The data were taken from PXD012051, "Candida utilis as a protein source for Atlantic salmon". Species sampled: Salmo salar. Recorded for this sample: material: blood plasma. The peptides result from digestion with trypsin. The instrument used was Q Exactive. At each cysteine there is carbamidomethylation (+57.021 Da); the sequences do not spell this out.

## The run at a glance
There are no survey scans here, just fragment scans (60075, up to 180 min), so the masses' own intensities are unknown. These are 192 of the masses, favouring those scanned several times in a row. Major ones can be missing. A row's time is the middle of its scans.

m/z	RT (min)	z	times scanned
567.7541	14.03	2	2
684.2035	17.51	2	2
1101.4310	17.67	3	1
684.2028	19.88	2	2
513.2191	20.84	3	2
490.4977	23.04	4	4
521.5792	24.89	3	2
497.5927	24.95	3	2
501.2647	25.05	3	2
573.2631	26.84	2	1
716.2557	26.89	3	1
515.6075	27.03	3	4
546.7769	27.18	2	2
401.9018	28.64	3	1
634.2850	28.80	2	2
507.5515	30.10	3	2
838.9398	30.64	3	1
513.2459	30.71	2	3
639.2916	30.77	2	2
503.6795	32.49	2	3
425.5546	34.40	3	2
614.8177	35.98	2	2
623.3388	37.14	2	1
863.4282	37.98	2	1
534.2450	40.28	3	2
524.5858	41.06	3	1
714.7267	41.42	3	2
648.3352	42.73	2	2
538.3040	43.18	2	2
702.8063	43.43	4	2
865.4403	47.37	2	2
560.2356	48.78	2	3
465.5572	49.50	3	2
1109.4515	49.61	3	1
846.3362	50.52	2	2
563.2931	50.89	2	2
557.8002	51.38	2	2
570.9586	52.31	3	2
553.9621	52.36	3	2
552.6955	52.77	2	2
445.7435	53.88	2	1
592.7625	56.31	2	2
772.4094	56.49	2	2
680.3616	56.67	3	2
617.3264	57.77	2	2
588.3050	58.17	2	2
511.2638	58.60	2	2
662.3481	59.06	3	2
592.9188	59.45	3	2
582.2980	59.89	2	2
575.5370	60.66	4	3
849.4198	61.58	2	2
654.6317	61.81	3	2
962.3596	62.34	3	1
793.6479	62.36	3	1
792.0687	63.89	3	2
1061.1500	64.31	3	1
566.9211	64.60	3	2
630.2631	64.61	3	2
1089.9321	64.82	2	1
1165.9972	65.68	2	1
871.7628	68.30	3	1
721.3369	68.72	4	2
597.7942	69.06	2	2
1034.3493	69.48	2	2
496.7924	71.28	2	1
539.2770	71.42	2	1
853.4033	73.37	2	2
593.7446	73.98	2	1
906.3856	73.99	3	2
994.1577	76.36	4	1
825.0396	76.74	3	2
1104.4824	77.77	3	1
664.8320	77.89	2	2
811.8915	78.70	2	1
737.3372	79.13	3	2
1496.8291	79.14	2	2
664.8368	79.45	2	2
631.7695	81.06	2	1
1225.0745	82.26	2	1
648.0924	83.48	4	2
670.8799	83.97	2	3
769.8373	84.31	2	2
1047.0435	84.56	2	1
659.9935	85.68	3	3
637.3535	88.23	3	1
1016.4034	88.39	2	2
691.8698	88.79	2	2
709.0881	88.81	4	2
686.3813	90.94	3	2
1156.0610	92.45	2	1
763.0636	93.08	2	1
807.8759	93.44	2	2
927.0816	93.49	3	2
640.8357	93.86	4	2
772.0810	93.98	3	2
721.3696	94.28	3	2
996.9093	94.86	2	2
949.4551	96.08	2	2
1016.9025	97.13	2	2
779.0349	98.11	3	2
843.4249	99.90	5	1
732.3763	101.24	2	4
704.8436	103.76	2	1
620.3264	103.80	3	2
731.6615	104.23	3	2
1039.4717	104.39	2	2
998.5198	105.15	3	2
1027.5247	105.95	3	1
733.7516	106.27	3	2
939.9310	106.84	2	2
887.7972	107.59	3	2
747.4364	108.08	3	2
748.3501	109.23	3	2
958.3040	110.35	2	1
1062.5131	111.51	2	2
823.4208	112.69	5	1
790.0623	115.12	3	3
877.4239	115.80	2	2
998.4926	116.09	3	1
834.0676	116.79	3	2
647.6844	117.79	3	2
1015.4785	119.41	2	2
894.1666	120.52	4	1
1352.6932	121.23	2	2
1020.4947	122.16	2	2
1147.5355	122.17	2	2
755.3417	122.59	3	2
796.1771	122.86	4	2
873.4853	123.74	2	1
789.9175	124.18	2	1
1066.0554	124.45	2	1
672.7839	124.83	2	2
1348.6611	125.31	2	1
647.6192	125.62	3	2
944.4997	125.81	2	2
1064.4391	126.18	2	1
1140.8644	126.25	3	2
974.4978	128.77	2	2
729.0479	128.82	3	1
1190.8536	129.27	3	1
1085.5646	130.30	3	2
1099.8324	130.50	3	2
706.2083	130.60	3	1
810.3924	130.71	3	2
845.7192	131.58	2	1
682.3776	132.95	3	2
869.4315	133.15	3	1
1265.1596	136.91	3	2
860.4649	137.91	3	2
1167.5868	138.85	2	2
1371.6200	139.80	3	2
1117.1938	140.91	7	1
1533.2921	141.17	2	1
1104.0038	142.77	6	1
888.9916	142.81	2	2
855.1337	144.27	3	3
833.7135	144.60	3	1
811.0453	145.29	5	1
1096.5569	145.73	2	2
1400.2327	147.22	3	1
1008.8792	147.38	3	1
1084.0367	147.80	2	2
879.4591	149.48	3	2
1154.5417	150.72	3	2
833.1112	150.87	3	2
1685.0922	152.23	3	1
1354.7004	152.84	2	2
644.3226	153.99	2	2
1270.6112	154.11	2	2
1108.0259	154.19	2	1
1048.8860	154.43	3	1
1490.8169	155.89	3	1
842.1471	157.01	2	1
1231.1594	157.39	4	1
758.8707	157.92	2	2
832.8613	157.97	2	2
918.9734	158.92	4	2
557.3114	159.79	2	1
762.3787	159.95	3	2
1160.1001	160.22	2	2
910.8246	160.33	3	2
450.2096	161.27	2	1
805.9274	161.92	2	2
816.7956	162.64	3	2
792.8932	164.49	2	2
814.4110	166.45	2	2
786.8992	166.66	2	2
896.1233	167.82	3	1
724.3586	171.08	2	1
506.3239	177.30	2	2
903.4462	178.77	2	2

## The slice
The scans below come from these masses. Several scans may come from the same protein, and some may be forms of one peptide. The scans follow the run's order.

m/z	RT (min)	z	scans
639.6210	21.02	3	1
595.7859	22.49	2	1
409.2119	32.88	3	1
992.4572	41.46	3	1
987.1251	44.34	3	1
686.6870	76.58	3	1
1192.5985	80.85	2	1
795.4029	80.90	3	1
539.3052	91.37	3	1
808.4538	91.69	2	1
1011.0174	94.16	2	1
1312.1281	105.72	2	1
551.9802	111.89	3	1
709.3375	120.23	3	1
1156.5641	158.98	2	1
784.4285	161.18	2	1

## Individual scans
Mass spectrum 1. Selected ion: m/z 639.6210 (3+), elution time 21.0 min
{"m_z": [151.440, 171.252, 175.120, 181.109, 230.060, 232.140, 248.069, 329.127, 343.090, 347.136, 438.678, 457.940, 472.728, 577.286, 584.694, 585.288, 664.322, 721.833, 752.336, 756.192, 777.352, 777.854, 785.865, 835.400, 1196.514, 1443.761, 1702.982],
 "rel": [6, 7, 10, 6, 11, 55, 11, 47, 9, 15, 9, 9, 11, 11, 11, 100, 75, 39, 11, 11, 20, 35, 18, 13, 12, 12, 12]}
Possible peptides:
1. CSVQDGTPGAP[Oxidation]GTP[Oxidation]GRDGR [low]
2. CSVQDGTP[Oxidation]GAPGTP[Oxidation]GRDGR [very low]
3. CSVQDGTP[Oxidation]GAP[Oxidation]GTPGRDGR [very low]
The peaks do not settle the modification site.
From: Complement C1q subcomponent subunit C (C1QC, B5X3K9), if the peptide is right
Ion assignments (best match): y12++ at 585.288; y14++ at 664.322; y2 at 232.140; b3-H2O at 329.127; y15++ at 721.833; y16-NH3++ isotope at 777.854; y16-NH3++ at 777.352; b16++ at 785.865; b3 at 347.136; y17++ at 835.400; b2-H2O at 230.060; b2 at 248.069; y9++ at 472.728; y1 at 175.120

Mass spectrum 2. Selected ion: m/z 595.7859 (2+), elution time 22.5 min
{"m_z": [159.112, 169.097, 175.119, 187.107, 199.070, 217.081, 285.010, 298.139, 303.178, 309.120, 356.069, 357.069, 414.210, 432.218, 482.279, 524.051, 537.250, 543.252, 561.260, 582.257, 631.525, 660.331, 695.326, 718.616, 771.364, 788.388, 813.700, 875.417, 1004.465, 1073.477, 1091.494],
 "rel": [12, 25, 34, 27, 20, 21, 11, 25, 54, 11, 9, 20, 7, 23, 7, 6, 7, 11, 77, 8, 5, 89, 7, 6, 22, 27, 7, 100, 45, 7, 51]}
Possible peptides:
1. VSESQVEEQR [high]
From: Heavy metal-binding protein HIP isoform X1 (LOC123743801, A0ABM3F4X4)
Ion assignments: y7 at 875.417; y5 at 660.331; y4 at 561.260; y2 at 303.178; y9 at 1091.494; y8 at 1004.465; y1 at 175.119; y6 at 788.388; b2 at 187.107; b2-H2O at 169.097; b3-H2O at 298.139; y3 at 432.218; y6-NH3 at 771.364; internal SE at 217.081; internal SE-H2O at 199.070; a2 at 159.112; y4-H2O at 543.252; y9-H2O at 1073.477; y3-H2O at 414.210; y9-H2O++ at 537.250

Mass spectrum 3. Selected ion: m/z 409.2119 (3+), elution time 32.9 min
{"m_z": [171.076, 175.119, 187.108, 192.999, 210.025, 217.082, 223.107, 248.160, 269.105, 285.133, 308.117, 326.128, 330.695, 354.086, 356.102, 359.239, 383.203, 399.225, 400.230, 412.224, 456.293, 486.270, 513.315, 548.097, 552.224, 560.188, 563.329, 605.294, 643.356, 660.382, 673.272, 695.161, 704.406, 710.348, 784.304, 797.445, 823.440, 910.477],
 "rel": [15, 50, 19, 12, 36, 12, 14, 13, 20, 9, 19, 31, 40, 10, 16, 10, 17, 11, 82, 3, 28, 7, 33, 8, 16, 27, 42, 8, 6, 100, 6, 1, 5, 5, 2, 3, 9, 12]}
Possible peptides:
1. TDVSYPPYKR [high]
From: Complement C1q subcomponent subunit C (C1QC, B5X3K9)
Ion assignments: y5 at 660.382; y1 at 175.119; y4 at 563.329; y5++ at 330.695; b2 at 217.082; y7 at 910.477; y6 at 823.440; internal PPYK at 486.270; y5-NH3 at 643.356; y6++ at 412.224

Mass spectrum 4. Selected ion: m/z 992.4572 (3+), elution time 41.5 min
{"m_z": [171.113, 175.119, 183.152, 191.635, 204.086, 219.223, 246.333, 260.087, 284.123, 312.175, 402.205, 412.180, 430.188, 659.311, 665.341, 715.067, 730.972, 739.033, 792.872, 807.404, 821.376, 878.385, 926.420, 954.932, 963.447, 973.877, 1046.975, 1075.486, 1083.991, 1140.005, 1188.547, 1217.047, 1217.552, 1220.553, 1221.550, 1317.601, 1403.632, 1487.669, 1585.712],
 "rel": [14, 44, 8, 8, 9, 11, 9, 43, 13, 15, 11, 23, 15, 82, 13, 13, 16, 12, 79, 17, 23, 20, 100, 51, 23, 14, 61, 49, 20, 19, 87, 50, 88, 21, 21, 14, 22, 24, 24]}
Possible peptides:
1. GLSGDLGPEGPSGPP[Oxidation]GPP[Oxidation]GPP[Oxidation]GSGGGQSHQHR [medium]
From: Complement C1q subcomponent subunit C (C1QC, B5X3K9), if the peptide is right
Ion assignments: y19++ at 926.420; y26++ isotope at 1217.552; y25++ at 1188.547; y13++ at 659.311; y16++ at 792.872; y22++ at 1046.975; y20++ at 954.932; y26++ at 1217.047; y23++ at 1075.486; y1 at 175.119; internal SGD at 260.087; y15 at 1487.669; y9 at 963.447; y17++ at 821.376; b5-H2O at 412.180; b14 at 1221.550; y12 at 1220.553; y24++ at 1140.005; b5 at 430.188; y2 at 312.175; y13 at 1317.601; b2 at 171.113; internal GPE at 284.123

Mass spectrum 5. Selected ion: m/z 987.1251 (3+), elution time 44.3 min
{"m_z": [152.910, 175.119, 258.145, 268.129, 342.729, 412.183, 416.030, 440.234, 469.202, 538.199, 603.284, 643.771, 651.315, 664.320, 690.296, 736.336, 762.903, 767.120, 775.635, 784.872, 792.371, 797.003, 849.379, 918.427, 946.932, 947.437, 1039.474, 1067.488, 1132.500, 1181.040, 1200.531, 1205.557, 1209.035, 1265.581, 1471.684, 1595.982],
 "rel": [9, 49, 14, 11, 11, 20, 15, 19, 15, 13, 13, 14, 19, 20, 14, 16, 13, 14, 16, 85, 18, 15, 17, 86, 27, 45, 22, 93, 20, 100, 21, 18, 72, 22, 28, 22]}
Possible peptides:
1. GLSGDLGPEGPSGPP[Oxidation]GPP[Oxidation]GPPGSGGGQSHQHR [very low]
2. GLSGDLGPEGPSGPP[Oxidation]GPPGPP[Oxidation]GSGGGQSHQHR [very low]
The peaks do not settle the modification site.
From: Complement C1q subcomponent subunit C (C1QC, B5X3K9), if the peptide is right
Ion assignments (best match): b12 at 1067.488; y19++ at 918.427; y16++ at 784.872; y26++ at 1209.035; y1 at 175.119; y20++ isotope at 947.437; y15 at 1471.684; y20++ at 946.932; y27++ at 1265.581; y26-NH3++ at 1200.531; b5-H2O at 412.183; y5 at 664.320; y13++ at 651.315; y3 at 440.234; y6 at 792.371; y15++ at 736.336; b3 at 258.145; internal GPP[Oxidation] at 268.129

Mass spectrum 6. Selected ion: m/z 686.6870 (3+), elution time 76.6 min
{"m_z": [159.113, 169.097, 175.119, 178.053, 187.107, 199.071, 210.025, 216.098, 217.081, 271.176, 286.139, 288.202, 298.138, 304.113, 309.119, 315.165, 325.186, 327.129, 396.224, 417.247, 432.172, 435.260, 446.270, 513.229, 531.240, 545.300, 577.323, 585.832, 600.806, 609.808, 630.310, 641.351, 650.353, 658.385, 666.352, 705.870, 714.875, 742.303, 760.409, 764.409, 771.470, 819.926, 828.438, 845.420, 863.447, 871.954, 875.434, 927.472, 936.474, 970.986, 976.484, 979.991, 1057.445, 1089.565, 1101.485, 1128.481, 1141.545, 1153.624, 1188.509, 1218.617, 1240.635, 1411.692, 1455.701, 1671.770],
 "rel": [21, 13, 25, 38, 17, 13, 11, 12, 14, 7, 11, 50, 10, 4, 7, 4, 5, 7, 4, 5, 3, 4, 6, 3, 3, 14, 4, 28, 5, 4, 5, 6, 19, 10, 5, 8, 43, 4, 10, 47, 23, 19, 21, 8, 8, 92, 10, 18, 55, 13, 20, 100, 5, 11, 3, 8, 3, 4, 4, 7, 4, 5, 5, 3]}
Possible peptides:
1. VSESQVEEQRDLLQELR [high]
From: Heavy metal-binding protein HIP isoform X1 (LOC123743801, A0ABM3F4X4)
Ion assignments: y16++ at 979.991; y14++ at 871.954; y15++ at 936.474; y2 at 288.202; y12++ at 764.409; y11++ at 714.875; y9++ at 585.832; y1 at 175.119; y6 at 771.470; a2 at 159.113; y13++ at 828.438; y10++ at 650.353; y13-NH3++ at 819.926; y15-H2O++ at 927.472; b2 at 187.107; y4 at 545.300; internal SE at 217.081; y16-H2O++ at 970.986; b2-H2O at 169.097; internal SE-H2O at 199.071; internal SQ at 216.098; y5 at 658.385; b3-H2O at 298.138; y11-H2O++ at 705.870; y14-NH3++ at 863.447; y2-NH3 at 271.176; b6 at 630.310; y3 at 417.247; y9-NH3++ at 577.323; internal SES at 304.113; internal SQV at 315.165; y9-NH3 at 1153.624; b5-H2O at 513.229; b5 at 531.240; internal SESQ at 432.172

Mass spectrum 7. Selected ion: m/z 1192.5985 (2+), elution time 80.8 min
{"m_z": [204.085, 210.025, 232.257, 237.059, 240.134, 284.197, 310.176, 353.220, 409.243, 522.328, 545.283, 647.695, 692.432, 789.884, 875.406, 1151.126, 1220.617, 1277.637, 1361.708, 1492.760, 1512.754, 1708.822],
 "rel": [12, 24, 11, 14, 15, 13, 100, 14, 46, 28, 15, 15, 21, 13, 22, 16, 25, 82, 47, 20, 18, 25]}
Possible peptides:
1. VAFSASLSESKGPNSDDGILVYK [fairly high]
From: Heavy metal-binding protein HIP isoform X1 (LOC123743801, A0ABM3F4X4)
Ion assignments: y2 at 310.176; y12 at 1277.637; y3 at 409.243; y4 at 522.328; y11 at 1220.617; y16 at 1708.822; b18++ at 875.406; y6 at 692.432; y14 at 1492.760; b11-H2O++ at 545.283; internal GIL at 284.197

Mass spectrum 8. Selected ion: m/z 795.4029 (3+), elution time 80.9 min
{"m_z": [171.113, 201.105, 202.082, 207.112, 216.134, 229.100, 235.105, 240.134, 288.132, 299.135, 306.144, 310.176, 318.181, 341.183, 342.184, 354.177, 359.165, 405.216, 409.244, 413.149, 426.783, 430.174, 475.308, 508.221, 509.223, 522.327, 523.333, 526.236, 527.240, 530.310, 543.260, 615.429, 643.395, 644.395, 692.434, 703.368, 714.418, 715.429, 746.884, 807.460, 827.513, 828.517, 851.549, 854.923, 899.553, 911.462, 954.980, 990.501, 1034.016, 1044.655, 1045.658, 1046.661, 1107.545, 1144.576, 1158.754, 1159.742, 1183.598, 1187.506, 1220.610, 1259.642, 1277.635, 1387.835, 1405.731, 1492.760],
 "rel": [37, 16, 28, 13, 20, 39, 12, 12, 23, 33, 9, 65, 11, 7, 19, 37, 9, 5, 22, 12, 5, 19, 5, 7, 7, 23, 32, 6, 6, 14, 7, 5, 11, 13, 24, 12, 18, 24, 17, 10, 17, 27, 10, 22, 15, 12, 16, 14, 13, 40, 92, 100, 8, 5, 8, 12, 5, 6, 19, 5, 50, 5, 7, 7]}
Same neutral mass as scan 7, in a different charge state and at about the same time. Shared peaks include that scan's y2, y3, y4, y6, y11, y12 and y14.
Possible peptides:
1. VAFSASLSESKGPNSDDGILVYK [high]
From: Heavy metal-binding protein HIP isoform X1 (LOC123743801, A0ABM3F4X4)
Ion assignments: y2 at 310.176; y12 at 1277.635; b2 at 171.113; y6 at 692.434; y4 at 522.327; internal AFS-H2O at 288.132; y16++ at 854.923; y3 at 409.244; y11 at 1220.610; y14++ at 746.884; y18++ at 954.980; y19++ at 990.501; y20++ at 1034.016; y17++ at 911.462; y13++ at 703.368; b3 at 318.181; y7 at 807.460; internal AFS at 306.144; y21++ at 1107.545; y14 at 1492.760; y13 at 1405.731; b4 at 405.216
Likely co-fragmented peptide: SNPMLPPHVVLAIAK [z=2] - b2 at 202.082; b3 at 299.135; b4 at 430.174; b5 at 543.260; y10 at 1044.655

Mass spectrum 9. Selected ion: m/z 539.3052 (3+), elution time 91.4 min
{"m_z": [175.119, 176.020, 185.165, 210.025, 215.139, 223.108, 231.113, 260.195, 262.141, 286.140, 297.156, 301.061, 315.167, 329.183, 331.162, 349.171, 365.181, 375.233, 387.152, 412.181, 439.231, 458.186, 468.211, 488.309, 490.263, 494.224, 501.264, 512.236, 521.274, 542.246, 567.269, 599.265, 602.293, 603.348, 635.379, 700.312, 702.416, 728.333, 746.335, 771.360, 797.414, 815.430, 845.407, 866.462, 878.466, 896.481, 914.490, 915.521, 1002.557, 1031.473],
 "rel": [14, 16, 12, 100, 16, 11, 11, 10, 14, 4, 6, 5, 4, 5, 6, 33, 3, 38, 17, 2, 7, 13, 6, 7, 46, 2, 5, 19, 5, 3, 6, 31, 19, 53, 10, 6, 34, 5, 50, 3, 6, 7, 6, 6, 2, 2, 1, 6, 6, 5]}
Possible peptides:
1. ATTQVLSGGVVLDLSR [high]
From: Complement C1q subcomponent subunit C (C1QC, B5X3K9)
Ion assignments: y5 at 603.348; y4 at 490.263; y3 at 375.233; y6 at 702.416; y1 at 175.119; b9 at 815.430; internal TTQ at 331.162; y10 at 1002.557; b9-H2O at 797.414; y9 at 915.521; internal TQV at 329.183; b5 at 501.264; internal LSGG at 315.167; b10-H2O at 896.481; b10 at 914.490

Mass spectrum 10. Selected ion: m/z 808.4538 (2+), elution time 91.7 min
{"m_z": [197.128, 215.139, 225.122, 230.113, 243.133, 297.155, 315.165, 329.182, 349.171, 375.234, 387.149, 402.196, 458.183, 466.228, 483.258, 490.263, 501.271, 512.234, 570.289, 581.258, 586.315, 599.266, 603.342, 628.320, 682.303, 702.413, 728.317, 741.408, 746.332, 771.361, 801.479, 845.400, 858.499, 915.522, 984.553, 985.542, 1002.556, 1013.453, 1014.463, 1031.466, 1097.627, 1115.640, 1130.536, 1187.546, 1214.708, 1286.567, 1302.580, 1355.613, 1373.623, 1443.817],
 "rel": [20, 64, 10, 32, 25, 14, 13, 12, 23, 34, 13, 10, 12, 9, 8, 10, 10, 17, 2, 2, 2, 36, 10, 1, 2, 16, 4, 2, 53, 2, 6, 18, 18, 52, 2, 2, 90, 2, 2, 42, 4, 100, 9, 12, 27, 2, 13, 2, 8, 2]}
The same neutral mass as scan 9, in a different charge state and at about the same time. Recurring here: that scan's b5, y3, y4, y5, y6, y9 and y10.
Possible peptides:
1. ATTQVLSGGVVLDLSR [high]
From: Complement C1q subcomponent subunit C (C1QC, B5X3K9)
Ion assignments: y11 at 1115.640; y10 at 1002.556; y9 at 915.522; y3 at 375.234; internal TQ at 230.113; y12 at 1214.708; y8 at 858.499; y6 at 702.413; internal LSGG at 315.165; internal TQV at 329.182; b4 at 402.196; b5 at 501.271; y5 at 603.342; y4 at 490.263; b5-H2O at 483.258; y7 at 801.479; y11-H2O at 1097.627; y10-NH3 at 985.542; y10-H2O at 984.553; y14 at 1443.817; y5-NH3 at 586.315

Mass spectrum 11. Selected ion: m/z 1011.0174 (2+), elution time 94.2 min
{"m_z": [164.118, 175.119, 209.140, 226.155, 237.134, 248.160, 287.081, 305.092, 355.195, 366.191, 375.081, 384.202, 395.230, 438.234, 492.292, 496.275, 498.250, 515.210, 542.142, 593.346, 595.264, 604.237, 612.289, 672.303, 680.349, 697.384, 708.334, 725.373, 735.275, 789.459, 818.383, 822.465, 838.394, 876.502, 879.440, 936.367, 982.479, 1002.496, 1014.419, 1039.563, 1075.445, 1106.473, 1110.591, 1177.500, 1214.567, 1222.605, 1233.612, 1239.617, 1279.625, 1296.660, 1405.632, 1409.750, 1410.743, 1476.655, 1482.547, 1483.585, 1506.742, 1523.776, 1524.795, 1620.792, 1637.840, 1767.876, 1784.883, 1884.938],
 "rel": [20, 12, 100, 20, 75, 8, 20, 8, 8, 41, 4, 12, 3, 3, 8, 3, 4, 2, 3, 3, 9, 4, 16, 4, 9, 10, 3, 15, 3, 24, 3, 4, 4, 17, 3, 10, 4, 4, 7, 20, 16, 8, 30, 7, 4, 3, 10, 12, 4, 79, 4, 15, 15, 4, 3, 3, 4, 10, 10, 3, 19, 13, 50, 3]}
Possible peptides:
1. HVFNNIGEAYSPVTGIFR [high]
From: Heavy metal-binding protein HIP isoform X1 (LOC123743801, A0ABM3F4X4)
Ion assignments: a2 at 209.140; y12 at 1296.660; b2 at 237.134; y16 at 1784.883; b3-H2O at 366.191; y10 at 1110.591; y7 at 789.459; y9 at 1039.563; y15 at 1637.840; y8 at 876.502; b5 at 612.289; b6 at 725.373; y13 isotope at 1410.743; y13 at 1409.750; y16-NH3 at 1767.876; y1 at 175.119; y11 at 1239.617; b3 at 384.202; y14 at 1523.776; b5-NH3 at 595.264; y4 at 492.292; internal PVTG at 355.195; b4 at 498.250; y14-NH3 at 1506.742; precursor-NH3++ at 1002.496; b11-H2O at 1214.567; b9 at 982.479; y12-NH3 at 1279.625; b6-NH3 at 708.334; y15-NH3 at 1620.792; y11-NH3 at 1222.605; y5 at 593.346

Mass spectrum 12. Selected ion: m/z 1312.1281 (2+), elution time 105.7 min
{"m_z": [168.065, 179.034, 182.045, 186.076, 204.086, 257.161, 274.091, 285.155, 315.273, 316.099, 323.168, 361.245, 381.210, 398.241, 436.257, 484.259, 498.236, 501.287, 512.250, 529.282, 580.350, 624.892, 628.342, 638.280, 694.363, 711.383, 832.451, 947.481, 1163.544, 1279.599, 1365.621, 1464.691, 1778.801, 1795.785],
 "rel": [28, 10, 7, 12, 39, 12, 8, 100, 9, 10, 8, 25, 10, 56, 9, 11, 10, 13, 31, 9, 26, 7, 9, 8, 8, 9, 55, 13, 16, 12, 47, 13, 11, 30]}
Possible peptides:
1. NGLLMVTVTDDVSDSEDGGSNGVTLK [fairly high]
From: Heavy metal-binding protein HIP isoform X1 (LOC123743801, A0ABM3F4X4)
Ion assignments: b3 at 285.155; b4 at 398.241; y9 at 832.451; y14 at 1365.621; b5-NH3 at 512.250; y18 at 1795.785; y3 at 361.245; y12 at 1163.544; a5 at 501.287; y15 at 1464.691; y10 at 947.481; a3 at 257.161; b4-NH3 at 381.210; b5 at 529.282; b6 at 628.342; b7-H2O at 711.383

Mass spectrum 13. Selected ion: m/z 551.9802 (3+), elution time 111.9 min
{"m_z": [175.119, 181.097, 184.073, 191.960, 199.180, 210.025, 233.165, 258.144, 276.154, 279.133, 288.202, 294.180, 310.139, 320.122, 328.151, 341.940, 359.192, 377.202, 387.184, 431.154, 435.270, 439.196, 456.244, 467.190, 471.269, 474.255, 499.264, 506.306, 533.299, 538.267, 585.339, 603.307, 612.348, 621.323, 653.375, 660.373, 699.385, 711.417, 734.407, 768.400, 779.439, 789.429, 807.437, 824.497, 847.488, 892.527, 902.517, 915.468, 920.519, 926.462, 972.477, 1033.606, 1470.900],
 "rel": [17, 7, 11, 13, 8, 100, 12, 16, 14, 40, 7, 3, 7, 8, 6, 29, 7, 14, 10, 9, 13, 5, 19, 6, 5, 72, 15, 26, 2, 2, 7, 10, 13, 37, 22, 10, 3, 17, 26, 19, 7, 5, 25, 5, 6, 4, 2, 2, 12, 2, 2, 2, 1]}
Possible peptides:
1. KIVFN[Deamidated]GFLLFPTEK [fairly high]
From: Complement C1q subcomponent subunit C (C1QC, B5X3K9)
Ion assignments: y4 at 474.255; y5 at 621.323; y6 at 734.407; b7 at 807.437; y4-H2O at 456.244; y2-H2O at 258.144; y3 at 377.202; y2 at 276.154; b8 at 920.519; b6 at 660.373; y5-H2O at 603.307; internal FN[Deamidated]G at 320.122; a7 at 779.439; b5-H2O at 585.339; y3-H2O at 359.192; internal PTE-H2O at 310.139; internal PTE at 328.151; internal FN[Deamidated]GF at 467.190; y7 at 847.488; b7-H2O at 789.429; a8 at 892.527; b8-H2O at 902.517; b9 at 1033.606

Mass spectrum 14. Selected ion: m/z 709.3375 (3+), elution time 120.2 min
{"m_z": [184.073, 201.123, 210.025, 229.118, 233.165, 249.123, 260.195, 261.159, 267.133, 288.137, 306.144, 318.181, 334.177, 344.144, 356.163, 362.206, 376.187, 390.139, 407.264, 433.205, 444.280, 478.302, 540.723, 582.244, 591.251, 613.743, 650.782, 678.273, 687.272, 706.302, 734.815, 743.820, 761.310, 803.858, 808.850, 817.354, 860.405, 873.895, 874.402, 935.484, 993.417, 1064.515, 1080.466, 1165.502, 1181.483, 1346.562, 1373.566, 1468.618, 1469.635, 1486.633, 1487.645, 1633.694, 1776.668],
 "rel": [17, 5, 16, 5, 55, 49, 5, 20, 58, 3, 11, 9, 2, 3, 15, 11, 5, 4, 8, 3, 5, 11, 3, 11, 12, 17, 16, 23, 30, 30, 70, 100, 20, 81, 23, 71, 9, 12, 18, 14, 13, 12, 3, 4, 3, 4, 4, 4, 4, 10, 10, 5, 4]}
Possible peptides:
1. IFDDNNHHSTFTGFLLFT [high]
From: Heavy metal-binding protein HIP isoform X1 (LOC123743801, A0ABM3F4X4)
Ion assignments: b13++ at 743.820; b14++ at 817.354; b13-H2O++ at 734.815; y2 at 267.133; a2 at 233.165; y2-H2O at 249.123; b12-H2O++ at 706.302; b2 at 261.159; b15++ isotope at 874.402; b8 at 993.417; b15++ at 873.895; b10++ at 591.251; b10-H2O++ at 582.244; internal FTG at 306.144; y3-H2O at 362.206; b13 isotope at 1487.645; b13 at 1486.633; internal GFL at 318.181; b14 at 1633.694; b3 at 376.187; b13-H2O at 1468.618; b9++ at 540.723

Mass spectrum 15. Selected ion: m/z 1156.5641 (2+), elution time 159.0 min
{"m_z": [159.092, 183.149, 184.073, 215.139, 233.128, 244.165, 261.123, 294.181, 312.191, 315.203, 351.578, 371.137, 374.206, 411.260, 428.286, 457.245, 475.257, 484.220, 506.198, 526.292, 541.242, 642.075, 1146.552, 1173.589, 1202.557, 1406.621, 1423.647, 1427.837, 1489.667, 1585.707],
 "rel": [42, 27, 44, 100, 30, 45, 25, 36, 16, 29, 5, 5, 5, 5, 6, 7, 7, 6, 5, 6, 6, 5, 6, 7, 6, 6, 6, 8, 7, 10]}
Possible peptides:
1. YPLTVDFEDFGWDWIIAPK [fairly high]
From: Growth/differentiation factor 8 (GDF-8, Q9DDI8)
Ion assignments: internal LT at 215.139; y2 at 244.165; immonium W at 159.092; internal PLT-H2O at 294.181; a2 at 233.128; y3 at 315.203; b2 at 261.123; internal PLT at 312.191; b13 at 1585.707; b4 at 475.257; b4-H2O at 457.245; y4 at 428.286; y4-NH3 at 411.260; b3 at 374.206

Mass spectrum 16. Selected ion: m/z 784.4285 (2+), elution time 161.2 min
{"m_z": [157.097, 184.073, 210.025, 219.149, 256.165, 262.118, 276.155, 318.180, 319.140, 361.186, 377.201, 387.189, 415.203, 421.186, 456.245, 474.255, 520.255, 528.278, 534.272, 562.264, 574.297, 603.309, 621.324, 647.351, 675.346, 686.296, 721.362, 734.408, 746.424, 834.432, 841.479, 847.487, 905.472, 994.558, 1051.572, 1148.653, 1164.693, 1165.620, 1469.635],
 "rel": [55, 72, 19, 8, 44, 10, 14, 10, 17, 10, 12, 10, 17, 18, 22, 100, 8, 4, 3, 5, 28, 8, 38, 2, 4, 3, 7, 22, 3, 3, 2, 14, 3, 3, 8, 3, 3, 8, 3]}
Relative to scan 13, the neutral mass is about 86.08 Da lighter. The peaks in common include scan 13's y2, y3, y4, y5, y6 and y7. Moved by the same mass: that scan's b6 to 574.297 (b5 here), b7 to 721.362 (b6 here).
Possible peptides:
1. [Carbamyl]-IVFNGFLLFPTEK [fairly high]
From: Complement C1q subcomponent subunit C (C1QC, B5X3K9)
Ion assignments: y4 at 474.255; b1 at 157.097; b2 at 256.165; y5 at 621.324; b5 at 574.297; y4-H2O at 456.245; y6 at 734.408; internal FNG at 319.140; y7 at 847.487; y2 at 276.155; y3 at 377.201; internal VFN at 361.186; internal GFL at 318.180; internal FN at 262.118; y5-H2O at 603.309; y10 at 1165.620; y9 at 1051.572; b6 at 721.362; y8 at 994.558

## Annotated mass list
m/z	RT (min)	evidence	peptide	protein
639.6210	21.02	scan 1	CSVQDGTPGAP[Oxidation]GTP[Oxidation]GRDGR (uncertain)	C1QC, if the peptide is right
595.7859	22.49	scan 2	VSESQVEEQR	Heavy metal-binding protein HIP isoform X1 (A0ABM3F4X4)
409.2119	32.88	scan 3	TDVSYPPYKR	C1QC
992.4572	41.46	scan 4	GLSGDLGPEGPSGPP[Oxidation]GPP[Oxidation]GPP[Oxidation]GSGGGQSHQHR (uncertain)	C1QC, if the peptide is right
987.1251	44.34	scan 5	GLSGDLGPEGPSGPP[Oxidation]GPP[Oxidation]GPPGSGGGQSHQHR (only a guess)	C1QC, if the peptide is right
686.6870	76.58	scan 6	VSESQVEEQRDLLQELR	Heavy metal-binding protein HIP isoform X1 (A0ABM3F4X4)
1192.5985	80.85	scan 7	VAFSASLSESKGPNSDDGILVYK	Heavy metal-binding protein HIP isoform X1 (A0ABM3F4X4)
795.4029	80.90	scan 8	VAFSASLSESKGPNSDDGILVYK	Heavy metal-binding protein HIP isoform X1 (A0ABM3F4X4)
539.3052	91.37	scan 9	ATTQVLSGGVVLDLSR	C1QC
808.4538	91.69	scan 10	ATTQVLSGGVVLDLSR	C1QC
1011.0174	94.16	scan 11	HVFNNIGEAYSPVTGIFR	Heavy metal-binding protein HIP isoform X1 (A0ABM3F4X4)
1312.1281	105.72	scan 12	NGLLMVTVTDDVSDSEDGGSNGVTLK	Heavy metal-binding protein HIP isoform X1 (A0ABM3F4X4)
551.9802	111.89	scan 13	KIVFN[Deamidated]GFLLFPTEK	C1QC
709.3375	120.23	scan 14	IFDDNNHHSTFTGFLLFT	Heavy metal-binding protein HIP isoform X1 (A0ABM3F4X4)
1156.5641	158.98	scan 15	YPLTVDFEDFGWDWIIAPK	GDF-8
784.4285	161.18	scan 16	[Carbamyl]-IVFNGFLLFPTEK	C1QC

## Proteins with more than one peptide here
- Scans 2, 6, 7, 8, 11, 12 and 14: 6 peptides of Heavy metal-binding protein HIP isoform X1 (LOC123743801, A0ABM3F4X4). These scans cover residues 39-55, 141-181, 209-234 and 251-268 of its 268 residues.
- Scans 3, 9, 10, 13 and 16: 4 peptides of Complement C1q subcomponent subunit C (C1QC, B5X3K9). These scans cover residues 121-130, 194-209 and 234-247 of its 247 residues. Scans 1, 4 and 5 may belong here too.